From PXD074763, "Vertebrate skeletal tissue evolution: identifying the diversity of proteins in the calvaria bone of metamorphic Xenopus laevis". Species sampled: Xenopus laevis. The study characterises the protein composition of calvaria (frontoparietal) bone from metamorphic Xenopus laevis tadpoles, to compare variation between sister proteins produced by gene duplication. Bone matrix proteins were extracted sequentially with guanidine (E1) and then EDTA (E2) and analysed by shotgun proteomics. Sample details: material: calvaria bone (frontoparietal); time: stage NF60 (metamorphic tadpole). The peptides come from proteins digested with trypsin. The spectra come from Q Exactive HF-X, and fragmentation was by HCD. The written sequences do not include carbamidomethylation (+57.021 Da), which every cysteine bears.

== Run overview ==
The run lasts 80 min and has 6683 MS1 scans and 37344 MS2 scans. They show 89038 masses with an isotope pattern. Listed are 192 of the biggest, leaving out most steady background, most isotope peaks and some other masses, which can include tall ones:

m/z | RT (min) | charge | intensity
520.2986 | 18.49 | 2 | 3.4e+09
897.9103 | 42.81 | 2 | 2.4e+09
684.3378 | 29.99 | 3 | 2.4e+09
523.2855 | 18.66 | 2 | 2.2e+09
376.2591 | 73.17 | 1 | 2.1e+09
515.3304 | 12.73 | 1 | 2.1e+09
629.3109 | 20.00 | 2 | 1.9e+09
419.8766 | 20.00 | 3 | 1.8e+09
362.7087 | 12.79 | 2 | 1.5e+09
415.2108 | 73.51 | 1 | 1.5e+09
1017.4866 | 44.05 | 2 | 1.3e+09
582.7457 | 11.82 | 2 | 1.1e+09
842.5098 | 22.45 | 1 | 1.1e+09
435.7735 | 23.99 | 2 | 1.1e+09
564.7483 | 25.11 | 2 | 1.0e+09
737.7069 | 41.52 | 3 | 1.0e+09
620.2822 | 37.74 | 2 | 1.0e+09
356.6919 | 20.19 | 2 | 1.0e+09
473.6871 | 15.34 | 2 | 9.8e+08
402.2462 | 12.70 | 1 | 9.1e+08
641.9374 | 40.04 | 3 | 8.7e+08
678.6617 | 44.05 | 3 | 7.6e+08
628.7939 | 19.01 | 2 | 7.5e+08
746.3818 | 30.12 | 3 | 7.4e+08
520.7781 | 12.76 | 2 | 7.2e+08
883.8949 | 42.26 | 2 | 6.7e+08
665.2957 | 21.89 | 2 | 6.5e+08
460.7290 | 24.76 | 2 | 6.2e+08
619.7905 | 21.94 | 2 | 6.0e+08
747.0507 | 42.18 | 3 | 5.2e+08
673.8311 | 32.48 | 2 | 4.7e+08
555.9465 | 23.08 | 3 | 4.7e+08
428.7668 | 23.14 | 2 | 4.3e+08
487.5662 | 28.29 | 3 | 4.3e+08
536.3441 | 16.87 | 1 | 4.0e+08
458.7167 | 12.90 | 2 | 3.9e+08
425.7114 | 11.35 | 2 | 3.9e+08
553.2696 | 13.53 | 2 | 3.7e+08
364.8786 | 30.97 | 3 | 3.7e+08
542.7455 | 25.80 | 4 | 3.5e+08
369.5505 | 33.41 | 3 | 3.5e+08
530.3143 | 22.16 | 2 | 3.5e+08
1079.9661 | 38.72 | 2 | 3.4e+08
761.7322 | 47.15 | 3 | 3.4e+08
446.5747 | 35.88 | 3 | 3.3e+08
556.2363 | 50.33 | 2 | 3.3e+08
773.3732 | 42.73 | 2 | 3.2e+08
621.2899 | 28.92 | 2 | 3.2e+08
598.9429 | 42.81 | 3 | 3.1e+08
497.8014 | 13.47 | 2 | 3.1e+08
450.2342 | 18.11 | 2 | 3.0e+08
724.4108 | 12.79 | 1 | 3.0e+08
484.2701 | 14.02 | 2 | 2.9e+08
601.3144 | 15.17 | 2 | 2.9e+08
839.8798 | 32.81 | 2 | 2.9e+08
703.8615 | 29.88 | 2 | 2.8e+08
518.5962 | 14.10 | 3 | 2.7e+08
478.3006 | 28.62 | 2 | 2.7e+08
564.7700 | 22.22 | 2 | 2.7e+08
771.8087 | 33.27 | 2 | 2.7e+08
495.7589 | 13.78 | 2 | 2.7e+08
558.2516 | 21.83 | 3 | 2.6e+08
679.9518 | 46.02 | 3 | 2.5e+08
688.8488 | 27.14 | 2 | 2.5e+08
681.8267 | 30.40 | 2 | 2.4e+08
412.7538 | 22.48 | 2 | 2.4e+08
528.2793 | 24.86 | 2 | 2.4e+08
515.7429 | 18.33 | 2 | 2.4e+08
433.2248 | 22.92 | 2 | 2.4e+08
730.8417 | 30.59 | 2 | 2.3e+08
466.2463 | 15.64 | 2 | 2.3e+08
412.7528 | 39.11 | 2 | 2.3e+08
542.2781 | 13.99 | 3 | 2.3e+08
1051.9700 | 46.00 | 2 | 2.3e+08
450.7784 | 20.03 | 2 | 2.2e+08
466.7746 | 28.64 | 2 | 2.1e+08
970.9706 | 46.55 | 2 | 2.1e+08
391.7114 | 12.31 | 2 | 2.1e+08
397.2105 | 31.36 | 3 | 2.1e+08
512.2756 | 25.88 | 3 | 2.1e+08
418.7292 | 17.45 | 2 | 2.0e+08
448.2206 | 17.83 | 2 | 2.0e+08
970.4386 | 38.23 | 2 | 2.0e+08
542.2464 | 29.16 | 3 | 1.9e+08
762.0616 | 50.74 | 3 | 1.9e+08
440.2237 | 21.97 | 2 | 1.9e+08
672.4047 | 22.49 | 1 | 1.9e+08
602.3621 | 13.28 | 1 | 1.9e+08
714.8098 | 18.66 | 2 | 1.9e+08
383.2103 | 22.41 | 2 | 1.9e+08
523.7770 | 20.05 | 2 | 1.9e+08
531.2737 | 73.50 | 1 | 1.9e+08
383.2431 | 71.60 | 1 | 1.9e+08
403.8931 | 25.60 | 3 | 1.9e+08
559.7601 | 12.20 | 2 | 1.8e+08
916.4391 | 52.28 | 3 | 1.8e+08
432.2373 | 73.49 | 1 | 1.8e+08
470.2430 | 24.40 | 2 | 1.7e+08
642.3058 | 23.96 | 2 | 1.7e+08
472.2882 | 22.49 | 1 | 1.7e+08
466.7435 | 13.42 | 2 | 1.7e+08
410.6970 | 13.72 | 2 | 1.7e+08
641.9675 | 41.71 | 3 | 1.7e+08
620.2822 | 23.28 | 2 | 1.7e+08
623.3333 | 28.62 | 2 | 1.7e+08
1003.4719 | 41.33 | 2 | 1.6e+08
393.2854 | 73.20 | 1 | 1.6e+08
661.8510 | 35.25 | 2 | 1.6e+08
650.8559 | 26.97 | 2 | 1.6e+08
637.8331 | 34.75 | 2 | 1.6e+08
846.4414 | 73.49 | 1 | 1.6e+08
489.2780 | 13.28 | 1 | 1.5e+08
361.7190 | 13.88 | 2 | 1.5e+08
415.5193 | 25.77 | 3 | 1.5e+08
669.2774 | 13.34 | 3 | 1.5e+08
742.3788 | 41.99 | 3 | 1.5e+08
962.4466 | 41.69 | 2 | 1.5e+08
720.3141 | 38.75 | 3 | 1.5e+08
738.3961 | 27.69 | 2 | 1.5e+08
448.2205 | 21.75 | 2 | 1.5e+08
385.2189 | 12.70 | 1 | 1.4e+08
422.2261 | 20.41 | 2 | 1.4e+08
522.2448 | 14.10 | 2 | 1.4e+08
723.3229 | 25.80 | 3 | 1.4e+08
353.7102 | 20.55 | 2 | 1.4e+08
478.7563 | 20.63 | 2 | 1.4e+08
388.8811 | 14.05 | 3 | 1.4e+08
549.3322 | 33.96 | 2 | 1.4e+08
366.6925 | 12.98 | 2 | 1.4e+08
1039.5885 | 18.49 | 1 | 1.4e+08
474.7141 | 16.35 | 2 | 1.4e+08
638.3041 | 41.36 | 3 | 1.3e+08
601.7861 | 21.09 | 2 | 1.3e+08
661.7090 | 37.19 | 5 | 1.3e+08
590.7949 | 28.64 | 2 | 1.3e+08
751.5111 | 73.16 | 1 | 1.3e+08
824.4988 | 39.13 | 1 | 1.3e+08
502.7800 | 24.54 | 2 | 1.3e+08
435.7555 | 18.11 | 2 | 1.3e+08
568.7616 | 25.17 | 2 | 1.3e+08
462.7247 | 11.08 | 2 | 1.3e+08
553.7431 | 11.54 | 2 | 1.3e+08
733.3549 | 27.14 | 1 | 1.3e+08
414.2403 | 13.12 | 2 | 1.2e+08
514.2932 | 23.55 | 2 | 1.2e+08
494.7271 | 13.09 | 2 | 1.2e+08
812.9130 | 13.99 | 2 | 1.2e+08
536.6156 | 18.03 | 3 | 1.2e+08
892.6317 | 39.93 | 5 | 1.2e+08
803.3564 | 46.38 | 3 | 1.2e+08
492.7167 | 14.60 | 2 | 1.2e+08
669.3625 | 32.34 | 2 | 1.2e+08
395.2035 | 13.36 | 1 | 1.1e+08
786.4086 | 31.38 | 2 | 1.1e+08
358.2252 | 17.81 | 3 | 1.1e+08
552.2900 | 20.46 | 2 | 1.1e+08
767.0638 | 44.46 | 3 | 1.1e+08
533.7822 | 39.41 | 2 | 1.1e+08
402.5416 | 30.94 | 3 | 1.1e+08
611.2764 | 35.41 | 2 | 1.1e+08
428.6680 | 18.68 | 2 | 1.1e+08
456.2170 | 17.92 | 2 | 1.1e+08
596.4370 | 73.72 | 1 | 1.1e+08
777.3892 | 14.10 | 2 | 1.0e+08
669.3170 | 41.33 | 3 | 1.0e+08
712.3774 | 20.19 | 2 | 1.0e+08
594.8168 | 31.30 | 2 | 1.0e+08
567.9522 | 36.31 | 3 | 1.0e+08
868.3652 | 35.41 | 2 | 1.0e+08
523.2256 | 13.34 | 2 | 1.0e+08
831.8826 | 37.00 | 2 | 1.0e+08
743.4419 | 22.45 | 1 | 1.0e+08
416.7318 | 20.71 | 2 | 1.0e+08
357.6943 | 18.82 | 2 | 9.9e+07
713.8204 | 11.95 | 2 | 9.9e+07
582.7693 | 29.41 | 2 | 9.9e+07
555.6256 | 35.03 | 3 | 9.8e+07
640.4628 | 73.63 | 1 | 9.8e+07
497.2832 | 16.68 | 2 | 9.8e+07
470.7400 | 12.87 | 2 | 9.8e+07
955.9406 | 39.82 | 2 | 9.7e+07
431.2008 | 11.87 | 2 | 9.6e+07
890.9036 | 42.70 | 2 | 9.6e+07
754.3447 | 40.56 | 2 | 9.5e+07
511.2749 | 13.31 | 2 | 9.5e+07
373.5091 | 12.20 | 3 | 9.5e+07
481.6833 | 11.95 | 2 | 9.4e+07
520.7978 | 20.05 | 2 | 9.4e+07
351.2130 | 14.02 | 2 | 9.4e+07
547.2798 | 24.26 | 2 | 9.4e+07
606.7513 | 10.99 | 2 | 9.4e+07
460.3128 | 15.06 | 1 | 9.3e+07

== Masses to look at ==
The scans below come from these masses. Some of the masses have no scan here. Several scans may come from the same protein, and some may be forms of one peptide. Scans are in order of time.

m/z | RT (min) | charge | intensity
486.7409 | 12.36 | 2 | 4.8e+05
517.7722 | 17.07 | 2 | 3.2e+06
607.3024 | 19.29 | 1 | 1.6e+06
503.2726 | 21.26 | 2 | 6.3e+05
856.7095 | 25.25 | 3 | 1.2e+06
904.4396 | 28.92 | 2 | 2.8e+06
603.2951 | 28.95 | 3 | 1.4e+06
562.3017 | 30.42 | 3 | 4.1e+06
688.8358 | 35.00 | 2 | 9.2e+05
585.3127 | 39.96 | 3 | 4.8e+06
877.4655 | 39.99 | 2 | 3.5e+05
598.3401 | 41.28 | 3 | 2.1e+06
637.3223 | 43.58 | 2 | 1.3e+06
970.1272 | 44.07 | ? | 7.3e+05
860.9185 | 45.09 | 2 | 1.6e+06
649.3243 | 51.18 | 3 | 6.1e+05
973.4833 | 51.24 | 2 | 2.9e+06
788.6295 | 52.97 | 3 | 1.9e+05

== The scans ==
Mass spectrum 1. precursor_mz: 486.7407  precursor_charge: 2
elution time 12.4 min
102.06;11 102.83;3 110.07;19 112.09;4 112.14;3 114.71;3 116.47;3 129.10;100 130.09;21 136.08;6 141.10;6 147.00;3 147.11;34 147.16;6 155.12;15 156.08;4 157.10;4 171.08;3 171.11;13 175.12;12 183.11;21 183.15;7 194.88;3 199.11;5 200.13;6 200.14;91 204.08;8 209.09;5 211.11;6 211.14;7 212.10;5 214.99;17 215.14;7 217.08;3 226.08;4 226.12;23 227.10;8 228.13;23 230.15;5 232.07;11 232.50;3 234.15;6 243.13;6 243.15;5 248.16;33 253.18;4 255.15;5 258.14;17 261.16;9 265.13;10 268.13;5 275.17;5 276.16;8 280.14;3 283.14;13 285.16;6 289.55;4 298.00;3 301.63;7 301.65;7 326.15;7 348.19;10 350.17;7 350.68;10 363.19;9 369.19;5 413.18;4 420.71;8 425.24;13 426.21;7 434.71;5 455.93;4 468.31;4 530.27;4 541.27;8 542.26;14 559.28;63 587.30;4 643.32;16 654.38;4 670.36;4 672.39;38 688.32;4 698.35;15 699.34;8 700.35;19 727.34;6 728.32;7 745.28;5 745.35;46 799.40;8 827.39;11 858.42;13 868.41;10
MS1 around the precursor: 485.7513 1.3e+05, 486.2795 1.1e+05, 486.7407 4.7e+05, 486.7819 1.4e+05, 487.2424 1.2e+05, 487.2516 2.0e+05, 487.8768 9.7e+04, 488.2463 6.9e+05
Match: NLGEPNNSK - 99%
Protein: C-type lectin domain-containing protein (XELAEV_18034975mg, A0A974CEU9)
Assigned peaks:
imm E	102.06
y1-H2O	129.10
y1-NH3	130.09
y1	147.11
a2	200.14
b2-NH3	211.11
b2	228.13
y2	234.15
b3-NH3	268.13
y5(2+)	280.14
b3	285.16
internal PNN	326.15
y3	348.19
internal PNNS	413.18
y5-H2O	541.27
y5-NH3	542.26
y5	559.28
y6	688.32
y7-H2O	727.34
y7-NH3	728.32
y7	745.35

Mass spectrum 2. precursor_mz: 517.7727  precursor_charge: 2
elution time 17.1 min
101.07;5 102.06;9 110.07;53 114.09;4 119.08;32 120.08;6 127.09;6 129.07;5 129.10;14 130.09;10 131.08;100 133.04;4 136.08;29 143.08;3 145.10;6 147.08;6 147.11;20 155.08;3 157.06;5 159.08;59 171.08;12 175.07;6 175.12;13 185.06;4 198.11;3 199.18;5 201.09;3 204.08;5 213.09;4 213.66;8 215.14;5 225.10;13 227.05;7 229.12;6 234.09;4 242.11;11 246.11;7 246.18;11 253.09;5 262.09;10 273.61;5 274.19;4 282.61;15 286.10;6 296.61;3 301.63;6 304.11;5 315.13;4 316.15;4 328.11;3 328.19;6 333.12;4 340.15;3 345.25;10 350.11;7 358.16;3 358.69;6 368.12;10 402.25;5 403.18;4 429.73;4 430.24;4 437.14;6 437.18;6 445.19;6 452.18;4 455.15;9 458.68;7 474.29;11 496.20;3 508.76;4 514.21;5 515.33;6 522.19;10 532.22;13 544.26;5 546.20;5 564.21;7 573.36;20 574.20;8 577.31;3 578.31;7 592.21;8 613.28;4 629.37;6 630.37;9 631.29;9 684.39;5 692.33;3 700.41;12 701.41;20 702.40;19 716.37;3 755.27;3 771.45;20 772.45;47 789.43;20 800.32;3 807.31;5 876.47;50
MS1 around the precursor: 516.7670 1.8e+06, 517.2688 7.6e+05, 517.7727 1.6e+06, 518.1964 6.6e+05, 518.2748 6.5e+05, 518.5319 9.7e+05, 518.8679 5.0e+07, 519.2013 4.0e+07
Match: SASSEVEVVK - 99%
Protein: C-type lectin domain-containing protein (XELAEV_18034975mg, A0A974CEU9)
Assigned peaks:
imm E	102.06
y1-H2O	129.10
y1-NH3	130.09
a2	131.08
y1	147.11
b2	159.08
b3	246.11
y2	246.18
internal SSE-H2O	286.10
internal SSE	304.11
b4-H2O	315.13
internal SEV	316.15
internal VEV	328.19
internal EVE-H2O	340.15
y3	345.25
internal EVE	358.16
internal SSEV	403.18
y8-H2O(2+)	429.73
internal SEVE	445.19
y4	474.29
y5	573.36
y6-H2O	684.39
y6	702.40
y7	789.43
y8	876.47

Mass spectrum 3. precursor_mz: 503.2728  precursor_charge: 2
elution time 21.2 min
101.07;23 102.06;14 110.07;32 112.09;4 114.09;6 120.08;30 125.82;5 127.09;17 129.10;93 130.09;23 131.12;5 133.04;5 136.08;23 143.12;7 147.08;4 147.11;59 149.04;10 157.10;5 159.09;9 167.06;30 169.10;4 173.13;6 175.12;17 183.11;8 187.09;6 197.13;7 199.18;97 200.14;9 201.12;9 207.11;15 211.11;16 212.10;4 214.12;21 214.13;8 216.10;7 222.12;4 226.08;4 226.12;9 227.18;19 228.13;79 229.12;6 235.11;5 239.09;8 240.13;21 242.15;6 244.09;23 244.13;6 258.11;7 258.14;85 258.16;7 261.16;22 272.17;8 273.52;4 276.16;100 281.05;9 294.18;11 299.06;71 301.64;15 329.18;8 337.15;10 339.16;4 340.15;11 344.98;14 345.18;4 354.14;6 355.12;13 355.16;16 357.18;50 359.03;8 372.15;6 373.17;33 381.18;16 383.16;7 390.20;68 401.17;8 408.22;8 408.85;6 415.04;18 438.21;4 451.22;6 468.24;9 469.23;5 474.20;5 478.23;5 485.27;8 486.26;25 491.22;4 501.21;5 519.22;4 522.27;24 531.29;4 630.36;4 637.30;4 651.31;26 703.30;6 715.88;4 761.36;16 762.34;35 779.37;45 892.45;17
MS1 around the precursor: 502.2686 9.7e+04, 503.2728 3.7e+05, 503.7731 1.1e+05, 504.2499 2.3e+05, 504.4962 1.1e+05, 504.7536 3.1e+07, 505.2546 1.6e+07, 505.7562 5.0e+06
Match: LLQENFNK - 99%
Protein: C-type lectin domain-containing protein (XELAEV_18034975mg, A0A974CEU9)
Assigned peaks:
imm Q	101.07
imm E	102.06
imm F	120.08
y1-H2O	129.10
y1-NH3	130.09
y1	147.11
a2	199.18
b2	227.18
y2-NH3	244.13
y2	261.16
internal QEN-H2O	354.14
internal QEN	372.15
y6-H2O(2+)	381.18
y3	408.22
internal QENF	519.22
y4	522.27
y5	651.31
y6-H2O	761.36
y6-NH3	762.34
y6	779.37
y7	892.45

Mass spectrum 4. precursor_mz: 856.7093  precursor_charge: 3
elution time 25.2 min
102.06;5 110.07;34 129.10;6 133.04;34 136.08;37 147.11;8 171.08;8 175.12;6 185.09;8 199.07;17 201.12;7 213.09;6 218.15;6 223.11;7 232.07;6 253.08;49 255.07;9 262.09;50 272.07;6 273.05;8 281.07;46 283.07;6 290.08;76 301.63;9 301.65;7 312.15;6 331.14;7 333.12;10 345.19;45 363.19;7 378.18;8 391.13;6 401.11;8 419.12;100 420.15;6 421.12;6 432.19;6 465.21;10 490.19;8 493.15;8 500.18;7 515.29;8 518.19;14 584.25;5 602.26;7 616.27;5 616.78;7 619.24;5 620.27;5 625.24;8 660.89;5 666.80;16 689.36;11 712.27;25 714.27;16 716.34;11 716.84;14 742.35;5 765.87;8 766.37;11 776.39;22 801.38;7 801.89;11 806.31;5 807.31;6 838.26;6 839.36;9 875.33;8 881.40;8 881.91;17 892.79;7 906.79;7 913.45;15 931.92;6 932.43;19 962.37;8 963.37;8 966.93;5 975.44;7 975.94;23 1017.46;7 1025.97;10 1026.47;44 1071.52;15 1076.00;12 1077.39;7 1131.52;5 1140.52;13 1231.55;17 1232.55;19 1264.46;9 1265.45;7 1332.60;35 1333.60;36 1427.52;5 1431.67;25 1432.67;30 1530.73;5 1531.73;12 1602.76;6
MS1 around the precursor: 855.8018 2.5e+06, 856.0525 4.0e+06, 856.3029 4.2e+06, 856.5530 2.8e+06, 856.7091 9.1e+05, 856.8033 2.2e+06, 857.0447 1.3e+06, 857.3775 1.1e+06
Match: CEEVTSTCAVVTCGTHSSSGLP[Oxidation]GR - 75%
Protein: C-type lectin domain-containing protein (XELAEV_18034975mg, A0A974CEU9), if the peptide is right
Assigned peaks:
imm E	102.06
imm H	110.07
a1	133.04
internal P[Oxidation]G	171.08
y1	175.12
internal VT	201.12
internal CA	232.07
a2	262.09
b2-H2O	272.07
b2	290.08
internal CAV	331.14
internal TCA	333.12
y3	345.19
a3	391.13
b3-H2O	401.11
b3	419.12
internal STCA	420.15
internal TCAV	432.19
a4	490.19
b4-H2O	500.18
y5	515.29
b4	518.19
y12(2+)	616.27
y12(2+) 13C	616.78
b5	619.24
y13(2+)	666.80
y7	689.36
y14(2+)	716.34
y14(2+) 13C	716.84
y15(2+)	765.87
y15(2+) 13C	766.37
y8	776.39
y16(2+)	801.38
y16(2+) 13C	801.89
b7	807.31
y17(2+)	881.40
y17(2+) 13C	881.91
y9	913.45
y18(2+)	931.92
y19-NH3(2+)	966.93
y19(2+)	975.44
y20-NH3(2+)	1017.46
y20(2+)	1025.97
y11	1071.52
y22-NH3(2+)	1131.52
y12	1231.55
y12 13C	1232.55
y13	1332.60
y13 13C	1333.60
y14	1431.67
y14 13C	1432.67
y15	1530.73

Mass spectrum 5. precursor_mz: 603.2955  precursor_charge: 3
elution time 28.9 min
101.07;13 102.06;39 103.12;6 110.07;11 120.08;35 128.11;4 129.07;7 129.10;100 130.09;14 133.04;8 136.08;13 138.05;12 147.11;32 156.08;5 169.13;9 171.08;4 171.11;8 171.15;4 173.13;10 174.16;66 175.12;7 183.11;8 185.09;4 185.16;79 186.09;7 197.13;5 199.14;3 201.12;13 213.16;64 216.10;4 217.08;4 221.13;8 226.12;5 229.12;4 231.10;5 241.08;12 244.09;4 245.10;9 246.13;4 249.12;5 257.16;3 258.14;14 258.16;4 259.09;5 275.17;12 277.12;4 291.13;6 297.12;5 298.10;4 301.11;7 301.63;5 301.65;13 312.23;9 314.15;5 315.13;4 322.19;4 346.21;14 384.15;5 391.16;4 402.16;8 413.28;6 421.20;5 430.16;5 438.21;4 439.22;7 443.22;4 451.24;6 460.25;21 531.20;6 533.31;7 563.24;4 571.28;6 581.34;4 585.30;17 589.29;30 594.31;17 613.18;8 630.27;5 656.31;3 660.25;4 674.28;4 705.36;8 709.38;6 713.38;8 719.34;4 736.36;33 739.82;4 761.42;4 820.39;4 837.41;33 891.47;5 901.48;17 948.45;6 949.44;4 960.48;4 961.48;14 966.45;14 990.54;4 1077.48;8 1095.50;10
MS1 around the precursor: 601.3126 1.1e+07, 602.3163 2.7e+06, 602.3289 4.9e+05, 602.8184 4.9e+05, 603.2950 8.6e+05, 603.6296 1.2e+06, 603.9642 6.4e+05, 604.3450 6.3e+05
Match: IVVTN[Deamidated]GQEETFENAQK - 95%
Protein: C-type lectin domain-containing protein (XELAEV_18034975mg, A0A974CEU9)
Assigned peaks:
imm Q	101.07
imm E	102.06
imm F	120.08
y1-H2O	129.10
y1-NH3	130.09
y1	147.11
internal VV-CO	171.15
internal VT-CO	173.13
internal VT-H2O	183.11
a2	185.16
internal GQ	186.09
internal VV	199.14
internal VT	201.12
b2	213.16
internal EN-CO	216.10
internal TN[Deamidated]	217.08
internal TF-CO	221.13
internal ET	231.10
internal EE-H2O	241.08
internal EN	244.09
internal TF	249.12
y2-H2O	257.16
y2-NH3	258.14
internal EE	259.09
y2	275.17
internal FE	277.12
internal GQE-H2O	297.12
internal N[Deamidated]GQ	301.11
b3	312.23
internal NAQ	314.15
internal GQE	315.13
y3	346.21
internal FEN	391.16
internal TN[Deamidated]GQ	402.16
b4	413.28
internal N[Deamidated]GQE	430.16
y4-NH3	443.22
y4	460.25
y5-H2O	571.28
y5	589.29
b7	713.38
y6-NH3	719.34
y6	736.36
y13-H2O(2+)	739.82
y7-NH3	820.39
y7	837.41
y8-H2O	948.45
y8	966.45
y9-H2O	1077.48
y9	1095.50

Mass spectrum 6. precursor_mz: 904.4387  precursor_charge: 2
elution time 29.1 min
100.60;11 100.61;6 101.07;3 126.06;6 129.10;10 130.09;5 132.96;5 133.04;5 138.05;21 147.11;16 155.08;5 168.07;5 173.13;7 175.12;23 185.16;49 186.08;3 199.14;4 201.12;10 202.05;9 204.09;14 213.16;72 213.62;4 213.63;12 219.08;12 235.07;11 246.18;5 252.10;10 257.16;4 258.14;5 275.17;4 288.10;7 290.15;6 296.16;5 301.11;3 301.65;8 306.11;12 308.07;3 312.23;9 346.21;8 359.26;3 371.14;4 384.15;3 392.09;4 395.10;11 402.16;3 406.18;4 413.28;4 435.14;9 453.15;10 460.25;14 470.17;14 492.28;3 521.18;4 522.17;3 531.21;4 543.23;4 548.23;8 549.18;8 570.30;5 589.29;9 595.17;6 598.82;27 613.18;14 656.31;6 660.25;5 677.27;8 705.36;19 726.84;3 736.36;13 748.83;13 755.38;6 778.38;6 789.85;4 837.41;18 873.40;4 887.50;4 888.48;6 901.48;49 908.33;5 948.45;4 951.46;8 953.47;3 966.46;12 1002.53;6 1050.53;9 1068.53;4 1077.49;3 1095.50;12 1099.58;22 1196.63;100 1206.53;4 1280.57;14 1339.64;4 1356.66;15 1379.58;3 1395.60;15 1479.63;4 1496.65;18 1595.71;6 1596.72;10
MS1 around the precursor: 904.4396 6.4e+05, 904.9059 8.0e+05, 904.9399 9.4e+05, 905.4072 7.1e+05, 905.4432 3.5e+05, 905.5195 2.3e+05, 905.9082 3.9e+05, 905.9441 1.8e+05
Same neutral mass as scan 5, at another charge and at about the same time. Shared peaks include that scan's y2, y3, y4, y5, y6, y7, y8 and y9.
Match: IVVTN[Deamidated]GQEETFENAQK - 99%
Protein: C-type lectin domain-containing protein (XELAEV_18034975mg, A0A974CEU9)
Assigned peaks:
imm Q	101.07
y1-H2O	129.10
y1-NH3	130.09
y1	147.11
a2	185.16
b2	213.16
y2-H2O	257.16
y2-NH3	258.14
y2	275.17
internal N[Deamidated]GQ	301.11
b3	312.23
y3	346.21
internal TN[Deamidated]GQ	402.16
b4	413.28
y4	460.25
y5	589.29
y6	736.36
y13(2+)	748.83
y14-NH3(2+)	789.85
y7	837.41
y8-H2O	948.45
y8	966.46
y9-H2O	1077.49
y9	1095.50
y10-NH3	1206.53
y11	1280.57
y12	1395.60
y13-NH3	1479.63
y13	1496.65
y14	1595.71
y14 13C	1596.72

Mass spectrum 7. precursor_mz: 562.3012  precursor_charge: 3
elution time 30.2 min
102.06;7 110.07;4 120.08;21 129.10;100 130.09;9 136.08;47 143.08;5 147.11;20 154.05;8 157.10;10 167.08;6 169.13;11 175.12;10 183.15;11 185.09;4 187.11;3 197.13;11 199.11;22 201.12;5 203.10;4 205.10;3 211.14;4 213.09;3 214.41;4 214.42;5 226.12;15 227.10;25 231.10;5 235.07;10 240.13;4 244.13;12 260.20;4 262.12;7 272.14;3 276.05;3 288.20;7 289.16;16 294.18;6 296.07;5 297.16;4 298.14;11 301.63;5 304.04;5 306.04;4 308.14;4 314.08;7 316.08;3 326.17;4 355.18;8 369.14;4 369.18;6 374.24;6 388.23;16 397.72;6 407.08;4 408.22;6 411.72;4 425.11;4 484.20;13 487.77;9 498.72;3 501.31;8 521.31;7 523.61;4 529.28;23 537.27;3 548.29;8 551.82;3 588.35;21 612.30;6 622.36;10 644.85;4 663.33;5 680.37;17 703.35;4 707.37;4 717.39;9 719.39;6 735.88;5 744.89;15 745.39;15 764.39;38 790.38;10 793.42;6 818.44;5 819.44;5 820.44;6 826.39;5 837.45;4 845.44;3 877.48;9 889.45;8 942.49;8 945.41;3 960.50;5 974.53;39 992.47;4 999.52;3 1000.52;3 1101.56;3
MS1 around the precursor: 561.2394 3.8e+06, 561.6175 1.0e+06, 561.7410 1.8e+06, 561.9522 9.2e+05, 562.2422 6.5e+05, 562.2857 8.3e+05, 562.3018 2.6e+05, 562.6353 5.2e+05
Match: VPEAADKPIGGLENFK - 99%
Protein: Uncharacterized protein (XELAEV_18036817mg, A0A974CB87)
Assigned peaks:
imm E	102.06
imm F	120.08
y1-H2O	129.10
y1-NH3	130.09
y1	147.11
a2	169.13
b2	197.13
y2	294.18
internal PEA	298.14
b3	326.17
internal PEAA	369.18
y3	408.22
internal PEAAD	484.20
y9(2+)	487.77
y15(3+)	529.28
y4	537.27
y10(2+)	551.82
internal PEAADK	612.30
y12(2+)	644.85
y13(2+)	680.37
y6	707.37
y14-H2O(2+)	735.88
y14(2+)	744.89
y14(2+) 13C	745.39
y7	764.39
y15(2+)	793.42
y8	877.48
y9	974.53

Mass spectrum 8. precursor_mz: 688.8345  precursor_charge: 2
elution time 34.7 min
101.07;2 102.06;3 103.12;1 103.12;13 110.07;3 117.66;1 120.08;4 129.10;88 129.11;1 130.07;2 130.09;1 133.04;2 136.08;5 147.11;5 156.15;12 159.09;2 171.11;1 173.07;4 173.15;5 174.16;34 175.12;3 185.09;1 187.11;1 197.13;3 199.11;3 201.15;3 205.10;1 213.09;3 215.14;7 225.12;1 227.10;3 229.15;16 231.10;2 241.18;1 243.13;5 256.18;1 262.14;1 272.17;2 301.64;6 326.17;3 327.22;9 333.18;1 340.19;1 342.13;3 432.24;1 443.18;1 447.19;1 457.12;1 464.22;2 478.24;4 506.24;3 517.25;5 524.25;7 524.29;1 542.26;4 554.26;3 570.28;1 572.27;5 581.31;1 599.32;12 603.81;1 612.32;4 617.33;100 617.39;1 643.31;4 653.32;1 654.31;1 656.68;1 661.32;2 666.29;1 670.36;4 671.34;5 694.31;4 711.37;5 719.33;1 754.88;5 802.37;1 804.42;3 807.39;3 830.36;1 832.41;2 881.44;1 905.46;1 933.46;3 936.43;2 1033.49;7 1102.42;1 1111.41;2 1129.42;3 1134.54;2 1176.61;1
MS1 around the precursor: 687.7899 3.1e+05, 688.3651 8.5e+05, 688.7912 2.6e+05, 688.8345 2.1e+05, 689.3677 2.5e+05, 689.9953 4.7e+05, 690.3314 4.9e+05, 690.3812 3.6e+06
Match: EITPEITEMADK - 90%
Protein: a variant or close relative of Fetuin-B (hrg.L, A0A1L8G9Z5)
Assigned peaks:
a1	102.06
y1-H2O	129.10
y1-NH3	130.09
y1	147.11
a2	215.14
b2-H2O	225.12
b2	243.13
y2	262.14
b3-H2O	326.17
y3	333.18
y4-NH3	447.19
y4	464.22
y9(2+)	517.25
b5	570.28
y6	694.31
y7	807.39
y8	936.43
y9	1033.49
y10	1134.54

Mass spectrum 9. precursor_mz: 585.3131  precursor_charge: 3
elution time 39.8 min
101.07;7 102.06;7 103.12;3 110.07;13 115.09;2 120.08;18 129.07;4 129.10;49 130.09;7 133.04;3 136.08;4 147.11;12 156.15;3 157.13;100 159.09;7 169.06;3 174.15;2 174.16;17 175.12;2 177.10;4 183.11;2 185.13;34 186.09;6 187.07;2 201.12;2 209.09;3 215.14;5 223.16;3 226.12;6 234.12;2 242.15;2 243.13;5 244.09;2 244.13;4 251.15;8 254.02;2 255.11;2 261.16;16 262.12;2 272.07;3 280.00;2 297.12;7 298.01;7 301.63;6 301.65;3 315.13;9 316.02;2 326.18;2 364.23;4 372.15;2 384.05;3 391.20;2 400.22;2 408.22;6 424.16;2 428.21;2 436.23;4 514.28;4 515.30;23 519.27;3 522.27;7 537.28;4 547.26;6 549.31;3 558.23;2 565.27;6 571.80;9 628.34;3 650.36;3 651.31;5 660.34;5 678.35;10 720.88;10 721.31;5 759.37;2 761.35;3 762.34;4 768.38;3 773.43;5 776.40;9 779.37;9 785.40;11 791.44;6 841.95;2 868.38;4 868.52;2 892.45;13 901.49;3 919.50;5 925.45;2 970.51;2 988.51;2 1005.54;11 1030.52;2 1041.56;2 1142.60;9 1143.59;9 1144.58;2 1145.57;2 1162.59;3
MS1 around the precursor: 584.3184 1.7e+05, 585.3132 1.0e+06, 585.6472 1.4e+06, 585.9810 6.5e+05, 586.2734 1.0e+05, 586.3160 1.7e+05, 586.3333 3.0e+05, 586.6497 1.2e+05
Compared with scan 3, this peptide measures about 748.39 Da heavier. The peaks in common include that scan's y1, y2, y3, y4, y5, y6 and y7.
Match: ALEGQLHLLQENFNK - 99%
Protein: C-type lectin domain-containing protein (XELAEV_18034975mg, A0A974CEU9)
Assigned peaks:
imm Q	101.07
imm E	102.06
imm H	110.07
imm F	120.08
y1-H2O	129.10
y1-NH3	130.09
y1	147.11
a2	157.13
internal EG-H2O	169.06
b2	185.13
internal GQ	186.09
internal EG	187.07
internal LE-CO	215.14
internal LH-CO	223.16
internal NF-CO	234.12
internal QL	242.15
internal LE	243.13
internal EN	244.09
y2-NH3	244.13
internal LH	251.15
y2	261.16
internal NF	262.12
internal EGQ-H2O	297.12
internal EGQ	315.13
internal LHL	364.23
internal QEN	372.15
y3-NH3	391.20
y3	408.22
internal LEGQ	428.21
internal GQLH	436.23
y4	522.27
y9(2+)	571.80
y10(2+)	628.34
y5	651.31
y12(2+)	720.88
y6-H2O	761.35
y6-NH3	762.34
y13-H2O(2+)	776.40
y6	779.37
y13(2+)	785.40
y14(2+)	841.95
y7	892.45
y8-NH3	988.51
y8	1005.54
y9	1142.60
y9 13C	1143.59

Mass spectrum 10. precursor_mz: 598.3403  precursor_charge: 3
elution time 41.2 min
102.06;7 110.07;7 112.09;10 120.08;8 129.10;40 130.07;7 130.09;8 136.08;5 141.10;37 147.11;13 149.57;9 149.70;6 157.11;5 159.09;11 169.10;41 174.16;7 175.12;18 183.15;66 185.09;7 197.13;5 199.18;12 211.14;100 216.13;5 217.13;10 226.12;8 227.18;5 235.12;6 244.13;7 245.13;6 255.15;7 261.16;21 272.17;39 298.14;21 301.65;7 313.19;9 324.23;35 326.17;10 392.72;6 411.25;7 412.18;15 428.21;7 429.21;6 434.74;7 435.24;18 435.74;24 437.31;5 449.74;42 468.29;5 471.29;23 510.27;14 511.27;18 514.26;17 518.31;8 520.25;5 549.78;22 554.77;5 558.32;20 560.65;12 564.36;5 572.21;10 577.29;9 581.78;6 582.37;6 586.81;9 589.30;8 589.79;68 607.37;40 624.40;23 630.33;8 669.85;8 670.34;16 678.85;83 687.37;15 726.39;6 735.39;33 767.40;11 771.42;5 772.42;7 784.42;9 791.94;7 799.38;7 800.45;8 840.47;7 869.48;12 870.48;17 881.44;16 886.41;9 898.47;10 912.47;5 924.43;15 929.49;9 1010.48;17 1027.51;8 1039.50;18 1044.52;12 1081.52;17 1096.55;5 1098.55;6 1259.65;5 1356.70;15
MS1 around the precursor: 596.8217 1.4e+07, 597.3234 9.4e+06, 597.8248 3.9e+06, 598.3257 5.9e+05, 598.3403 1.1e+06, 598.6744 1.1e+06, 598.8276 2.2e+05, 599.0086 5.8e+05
Match: IPLLPSKDELESPLNK - 99%
Protein: Uncharacterized protein (XELAEV_18036817mg, A0A974CB87)
Assigned peaks:
imm E	102.06
y1-H2O	129.10
y1-NH3	130.09
y1	147.11
a2	183.15
b2	211.14
y2-NH3	244.13
y2	261.16
internal PSK	313.19
b3	324.23
internal PSKD	428.21
b4	437.31
y4	471.29
y5	558.32
y15(3+)	560.65
y10(2+)	586.81
y11(2+)	630.33
y12-H2O(2+)	669.85
y6-NH3	670.34
y12(2+)	678.85
y6	687.37
y13-H2O(2+)	726.39
y13(2+)	735.39
y14(2+)	791.94
y7	800.45
y15(2+)	840.47
y8-NH3	912.47
y8	929.49
y9	1044.52
y11	1259.65
y12	1356.70

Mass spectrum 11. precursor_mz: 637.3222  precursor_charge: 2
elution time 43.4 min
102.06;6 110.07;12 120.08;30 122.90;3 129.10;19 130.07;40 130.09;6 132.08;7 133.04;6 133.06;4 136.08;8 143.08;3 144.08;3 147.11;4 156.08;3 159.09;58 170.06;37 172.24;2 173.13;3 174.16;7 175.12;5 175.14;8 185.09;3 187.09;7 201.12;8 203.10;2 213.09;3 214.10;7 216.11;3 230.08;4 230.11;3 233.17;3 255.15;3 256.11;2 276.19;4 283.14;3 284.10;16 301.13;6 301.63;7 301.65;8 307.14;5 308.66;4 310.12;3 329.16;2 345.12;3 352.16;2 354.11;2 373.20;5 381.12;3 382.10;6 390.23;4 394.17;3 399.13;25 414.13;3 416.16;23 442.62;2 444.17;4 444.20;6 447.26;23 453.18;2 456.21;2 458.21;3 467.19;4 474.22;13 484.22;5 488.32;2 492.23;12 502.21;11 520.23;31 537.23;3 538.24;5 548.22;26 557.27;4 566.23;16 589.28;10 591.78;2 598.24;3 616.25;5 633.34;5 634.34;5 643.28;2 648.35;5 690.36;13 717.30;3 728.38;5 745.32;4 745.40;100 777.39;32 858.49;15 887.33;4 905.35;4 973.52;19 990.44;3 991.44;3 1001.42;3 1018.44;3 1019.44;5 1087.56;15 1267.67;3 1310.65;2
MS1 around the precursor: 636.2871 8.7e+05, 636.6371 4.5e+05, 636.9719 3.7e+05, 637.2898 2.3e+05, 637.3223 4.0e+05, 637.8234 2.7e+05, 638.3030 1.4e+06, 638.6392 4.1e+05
Match: WNDIPCSLLR - 99%
Protein: C-type lectin domain-containing protein (XELAEV_18034975mg, A0A974CEU9)
Assigned peaks:
imm C(cam)	133.04
imm W	159.09
y1	175.12
b2-NH3	284.10
b2	301.13
internal PCS	345.12
y6(2+)	373.20
b3-NH3	399.13
b3	416.16
internal IPCS	458.21
y4	488.32
y5	648.35
y6-NH3	728.38
y6	745.40
y7	858.49
y8	973.52
y9	1087.56

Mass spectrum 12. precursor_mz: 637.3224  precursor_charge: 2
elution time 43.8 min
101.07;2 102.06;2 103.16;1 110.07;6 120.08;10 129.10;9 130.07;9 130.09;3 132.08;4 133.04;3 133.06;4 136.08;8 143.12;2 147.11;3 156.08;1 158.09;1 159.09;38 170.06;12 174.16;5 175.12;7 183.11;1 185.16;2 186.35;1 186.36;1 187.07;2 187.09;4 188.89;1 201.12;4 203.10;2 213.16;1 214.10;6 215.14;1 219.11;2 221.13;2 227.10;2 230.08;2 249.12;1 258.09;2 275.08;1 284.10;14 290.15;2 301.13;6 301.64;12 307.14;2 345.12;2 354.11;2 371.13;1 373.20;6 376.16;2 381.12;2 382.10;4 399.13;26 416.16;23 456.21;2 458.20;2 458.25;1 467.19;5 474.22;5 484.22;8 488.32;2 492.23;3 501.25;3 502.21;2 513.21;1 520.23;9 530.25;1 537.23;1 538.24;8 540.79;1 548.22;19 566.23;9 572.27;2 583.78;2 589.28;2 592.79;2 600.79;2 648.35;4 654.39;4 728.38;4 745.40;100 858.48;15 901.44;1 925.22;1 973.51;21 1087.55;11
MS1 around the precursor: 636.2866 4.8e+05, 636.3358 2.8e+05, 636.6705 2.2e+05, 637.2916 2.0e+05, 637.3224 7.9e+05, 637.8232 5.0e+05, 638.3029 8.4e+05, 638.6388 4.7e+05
Same precursor as scan 11 and at about the same time. Recurring here: that scan's y1, y4, y5, y6, y6(2+), y7, y8 and y9.
Match: WNDIPCSLLR - 99%
Protein: C-type lectin domain-containing protein (XELAEV_18034975mg, A0A974CEU9)
Assigned peaks:
imm C(cam)	133.04
y1-NH3	158.09
imm W	159.09
y1	175.12
internal SL-H2O	183.11
internal SL	201.12
internal ND	230.08
internal PC	258.09
b2-NH3	284.10
b2	301.13
internal PCS	345.12
y6(2+)	373.20
b3-NH3	399.13
b3	416.16
internal IPCS	458.20
y4	488.32
y5	648.35
y6-NH3	728.38
y6	745.40
y7	858.48
y8	973.51
y9	1087.55

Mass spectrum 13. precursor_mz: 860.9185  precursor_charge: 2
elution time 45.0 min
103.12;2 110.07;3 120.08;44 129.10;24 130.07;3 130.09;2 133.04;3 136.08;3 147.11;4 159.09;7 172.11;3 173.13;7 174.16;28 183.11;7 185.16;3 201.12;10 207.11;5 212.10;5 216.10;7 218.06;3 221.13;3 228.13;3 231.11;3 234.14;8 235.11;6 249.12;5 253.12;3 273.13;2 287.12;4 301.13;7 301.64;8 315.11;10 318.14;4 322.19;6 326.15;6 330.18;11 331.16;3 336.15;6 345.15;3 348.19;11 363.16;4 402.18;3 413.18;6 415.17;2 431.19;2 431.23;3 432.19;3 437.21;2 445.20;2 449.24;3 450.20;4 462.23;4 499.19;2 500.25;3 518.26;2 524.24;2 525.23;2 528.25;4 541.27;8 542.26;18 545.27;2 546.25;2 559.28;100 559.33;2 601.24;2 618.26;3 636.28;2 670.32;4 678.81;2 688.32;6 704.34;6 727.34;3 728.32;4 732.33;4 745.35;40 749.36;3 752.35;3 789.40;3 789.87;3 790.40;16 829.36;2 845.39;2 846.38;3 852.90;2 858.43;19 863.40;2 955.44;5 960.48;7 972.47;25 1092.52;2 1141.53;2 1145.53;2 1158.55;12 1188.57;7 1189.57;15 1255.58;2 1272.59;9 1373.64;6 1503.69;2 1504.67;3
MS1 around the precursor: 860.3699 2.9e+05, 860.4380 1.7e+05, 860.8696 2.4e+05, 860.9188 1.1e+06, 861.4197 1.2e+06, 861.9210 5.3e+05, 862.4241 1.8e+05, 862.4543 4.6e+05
Relative to scan 1, the neutral mass is about 748.36 Da heavier. Shared peaks include that scan's y1, y2, y5, y6 and y7.
Match: ISFTNWNLGEPNNSK - 99%
Protein: C-type lectin domain-containing protein (XELAEV_18034975mg, A0A974CEU9)
Assigned peaks:
imm F	120.08
y1-H2O	129.10
y1-NH3	130.09
y1	147.11
imm W	159.09
a2	173.13
b2-H2O	183.11
b2	201.12
internal SF-CO	207.11
internal PN	212.10
internal TN	216.10
internal FT-CO	221.13
internal NL	228.13
internal FT-H2O	231.11
y2	234.14
internal SF	235.11
internal FT	249.12
internal NW-CO	273.13
internal NW	301.13
internal SFT-H2O	318.14
internal PNN	326.15
b3-H2O	330.18
y3-NH3	331.16
internal SFT	336.15
internal FTN-H2O	345.15
b3	348.19
internal FTN	363.16
internal TNW	402.18
internal PNNS	413.18
internal NWN	415.17
b4-H2O	431.23
y4-NH3	445.20
b4	449.24
internal SFTN	450.20
y4	462.23
y5-H2O	541.27
y5-NH3	542.26
b5-H2O	545.27
b5-NH3	546.25
y5	559.28
y6-H2O	670.32
y12-NH3(2+)	678.81
y6	688.32
y7-H2O	727.34
y7-NH3	728.32
b6-NH3	732.33
y7	745.35
b6	749.36
y13-NH3(2+)	752.35
b7-H2O	845.39
b7-NH3	846.38
y8	858.43
b7	863.40
y9-NH3	955.44
y9	972.47
y10-NH3	1141.53
b10-NH3	1145.53
y10	1158.55
y11-NH3	1255.58
y11	1272.59
b12	1373.64
y13-NH3	1503.69

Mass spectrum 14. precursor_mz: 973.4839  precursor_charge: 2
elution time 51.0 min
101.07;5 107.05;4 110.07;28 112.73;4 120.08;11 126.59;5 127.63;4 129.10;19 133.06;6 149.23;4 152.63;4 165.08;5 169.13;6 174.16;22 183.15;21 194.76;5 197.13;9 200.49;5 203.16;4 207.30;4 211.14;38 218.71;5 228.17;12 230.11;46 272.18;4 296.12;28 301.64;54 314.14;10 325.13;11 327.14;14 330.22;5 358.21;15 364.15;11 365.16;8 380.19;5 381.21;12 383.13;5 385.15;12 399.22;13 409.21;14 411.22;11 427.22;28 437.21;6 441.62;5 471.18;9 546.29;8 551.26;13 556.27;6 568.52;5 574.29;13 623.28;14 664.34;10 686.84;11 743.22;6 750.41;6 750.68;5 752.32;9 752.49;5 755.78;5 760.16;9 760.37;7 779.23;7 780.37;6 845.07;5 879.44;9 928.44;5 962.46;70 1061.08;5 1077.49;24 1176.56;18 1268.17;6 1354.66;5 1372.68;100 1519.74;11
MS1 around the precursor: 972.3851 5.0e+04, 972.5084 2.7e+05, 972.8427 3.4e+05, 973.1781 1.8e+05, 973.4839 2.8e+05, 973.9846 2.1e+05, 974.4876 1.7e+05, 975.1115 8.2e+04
Match: ESPLFPVVDPIECNTTK - 99%
Protein: Fetuin-B (hrg.L, A0A1L8G9Z5)
Assigned peaks:
imm F	120.08
y1-H2O	129.10
b3-H2O	296.12
b3	314.14
internal PLF	358.21
a4	399.22
b4-H2O	409.21
internal PVVD	411.22
b4	427.22
a5	546.29
b5-H2O	556.27
b5	574.29
y5	623.28
y12(2+)	686.84
y6	752.32
y13(2+)	760.37
y8	962.46
y9	1077.49
y10	1176.56
y12-H2O	1354.66
y12	1372.68
y13	1519.74

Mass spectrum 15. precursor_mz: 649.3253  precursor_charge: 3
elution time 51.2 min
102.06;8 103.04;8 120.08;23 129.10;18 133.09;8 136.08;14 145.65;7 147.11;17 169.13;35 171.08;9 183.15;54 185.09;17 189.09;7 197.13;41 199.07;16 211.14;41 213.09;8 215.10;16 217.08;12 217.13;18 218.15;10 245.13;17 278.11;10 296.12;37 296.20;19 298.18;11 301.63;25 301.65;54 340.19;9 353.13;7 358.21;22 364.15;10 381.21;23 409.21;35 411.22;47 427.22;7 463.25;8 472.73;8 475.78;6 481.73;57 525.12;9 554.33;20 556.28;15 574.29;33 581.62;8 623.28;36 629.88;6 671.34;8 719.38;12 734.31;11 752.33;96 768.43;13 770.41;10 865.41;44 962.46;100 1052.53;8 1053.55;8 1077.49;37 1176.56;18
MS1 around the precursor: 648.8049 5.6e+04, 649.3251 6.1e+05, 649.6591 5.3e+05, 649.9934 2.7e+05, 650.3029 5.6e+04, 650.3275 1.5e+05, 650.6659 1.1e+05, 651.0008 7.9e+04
Same neutral mass as scan 14, at another charge and at about the same time. Shared peaks include scan 14's b4, b5, y5, y6, y8, y9 and y10.
Match: ESPLFPVVDPIECNTTK - 99%
Protein: Fetuin-B (hrg.L, A0A1L8G9Z5)
Assigned peaks:
a1	102.06
imm F	120.08
y1-H2O	129.10
y1	147.11
internal PV-CO	169.13
internal PL-CO	183.15
internal SP	185.09
a2	189.09
internal PV	197.13
b2-H2O	199.07
internal PL	211.14
internal DP	213.09
internal VD	215.10
b2	217.08
internal FP-CO	217.13
internal FP	245.13
b3-H2O	296.12
internal PVV	296.20
internal SPL	298.18
internal PIE	340.19
internal PLF	358.21
b4-H2O	409.21
internal PVVD	411.22
b4	427.22
y4	463.25
y8-H2O(2+)	472.73
y8(2+)	481.73
internal PLFPV	554.33
b5-H2O	556.28
b5	574.29
y5	623.28
b6	671.34
y6-H2O	734.31
y6	752.33
b7	770.41
y7	865.41
y8	962.46
y9	1077.49
y10	1176.56

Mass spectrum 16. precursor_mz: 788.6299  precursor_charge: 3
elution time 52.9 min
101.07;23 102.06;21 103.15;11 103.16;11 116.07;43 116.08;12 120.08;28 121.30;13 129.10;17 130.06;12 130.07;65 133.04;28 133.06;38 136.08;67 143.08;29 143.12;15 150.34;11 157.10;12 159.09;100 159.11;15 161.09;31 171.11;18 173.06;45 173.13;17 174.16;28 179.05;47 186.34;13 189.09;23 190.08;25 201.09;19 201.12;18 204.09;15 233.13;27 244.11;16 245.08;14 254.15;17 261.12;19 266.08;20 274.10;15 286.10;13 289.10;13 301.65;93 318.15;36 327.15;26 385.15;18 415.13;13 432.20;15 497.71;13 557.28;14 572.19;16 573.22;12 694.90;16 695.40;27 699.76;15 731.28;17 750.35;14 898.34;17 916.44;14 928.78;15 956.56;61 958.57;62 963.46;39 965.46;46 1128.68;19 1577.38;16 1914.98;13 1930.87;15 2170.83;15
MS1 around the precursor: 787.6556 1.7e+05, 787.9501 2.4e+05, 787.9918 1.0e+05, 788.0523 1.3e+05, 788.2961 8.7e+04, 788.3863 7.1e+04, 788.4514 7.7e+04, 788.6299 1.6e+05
Match: unassigned

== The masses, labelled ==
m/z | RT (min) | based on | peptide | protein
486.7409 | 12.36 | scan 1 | NLGEPNNSK | C-type lectin domain-containing protein (A0A974CEU9)
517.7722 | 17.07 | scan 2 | SASSEVEVVK | C-type lectin domain-containing protein (A0A974CEU9)
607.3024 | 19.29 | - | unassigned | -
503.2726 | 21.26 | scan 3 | LLQENFNK | C-type lectin domain-containing protein (A0A974CEU9)
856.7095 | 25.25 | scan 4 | CEEVTSTCAVVTCGTHSSSGLP[Oxidation]GR (uncertain) | C-type lectin domain-containing protein (A0A974CEU9), if the peptide is right
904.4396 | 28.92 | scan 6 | IVVTN[Deamidated]GQEETFENAQK | C-type lectin domain-containing protein (A0A974CEU9)
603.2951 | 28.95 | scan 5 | IVVTN[Deamidated]GQEETFENAQK | C-type lectin domain-containing protein (A0A974CEU9)
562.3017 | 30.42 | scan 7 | VPEAADKPIGGLENFK | Uncharacterized protein (A0A974CB87)
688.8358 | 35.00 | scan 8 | EITPEITEMADK | a variant or close relative of hrg.L
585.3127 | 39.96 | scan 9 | ALEGQLHLLQENFNK | C-type lectin domain-containing protein (A0A974CEU9)
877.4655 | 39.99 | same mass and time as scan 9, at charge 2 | ALEGQLHLLQENFNK | C-type lectin domain-containing protein (A0A974CEU9)
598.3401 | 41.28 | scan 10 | IPLLPSKDELESPLNK | Uncharacterized protein (A0A974CB87)
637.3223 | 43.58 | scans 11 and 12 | WNDIPCSLLR | C-type lectin domain-containing protein (A0A974CEU9)
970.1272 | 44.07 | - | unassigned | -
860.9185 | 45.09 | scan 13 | ISFTNWNLGEPNNSK | C-type lectin domain-containing protein (A0A974CEU9)
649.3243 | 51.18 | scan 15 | ESPLFPVVDPIECNTTK | hrg.L
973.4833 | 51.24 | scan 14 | ESPLFPVVDPIECNTTK | hrg.L
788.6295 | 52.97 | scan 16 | unassigned | -

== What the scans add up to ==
- Scans 1, 2, 3, 5, 6, 9, 11, 12 and 13: 7 peptides of C-type lectin domain-containing protein (XELAEV_18034975mg, A0A974CEU9). These scans cover residues 119-128, 133-147, 164-179, 234-248 and 262-271 of its 277 residues. Scan 4 may belong here too.
- Scans 7 and 10: 2 peptides of Uncharacterized protein (XELAEV_18036817mg, A0A974CB87). These scans cover residues 153-184 of its 210 residues.
- Scans 8, 14 and 15: 2 peptides of Fetuin-B (hrg.L, A0A1L8G9Z5) or of its close relatives.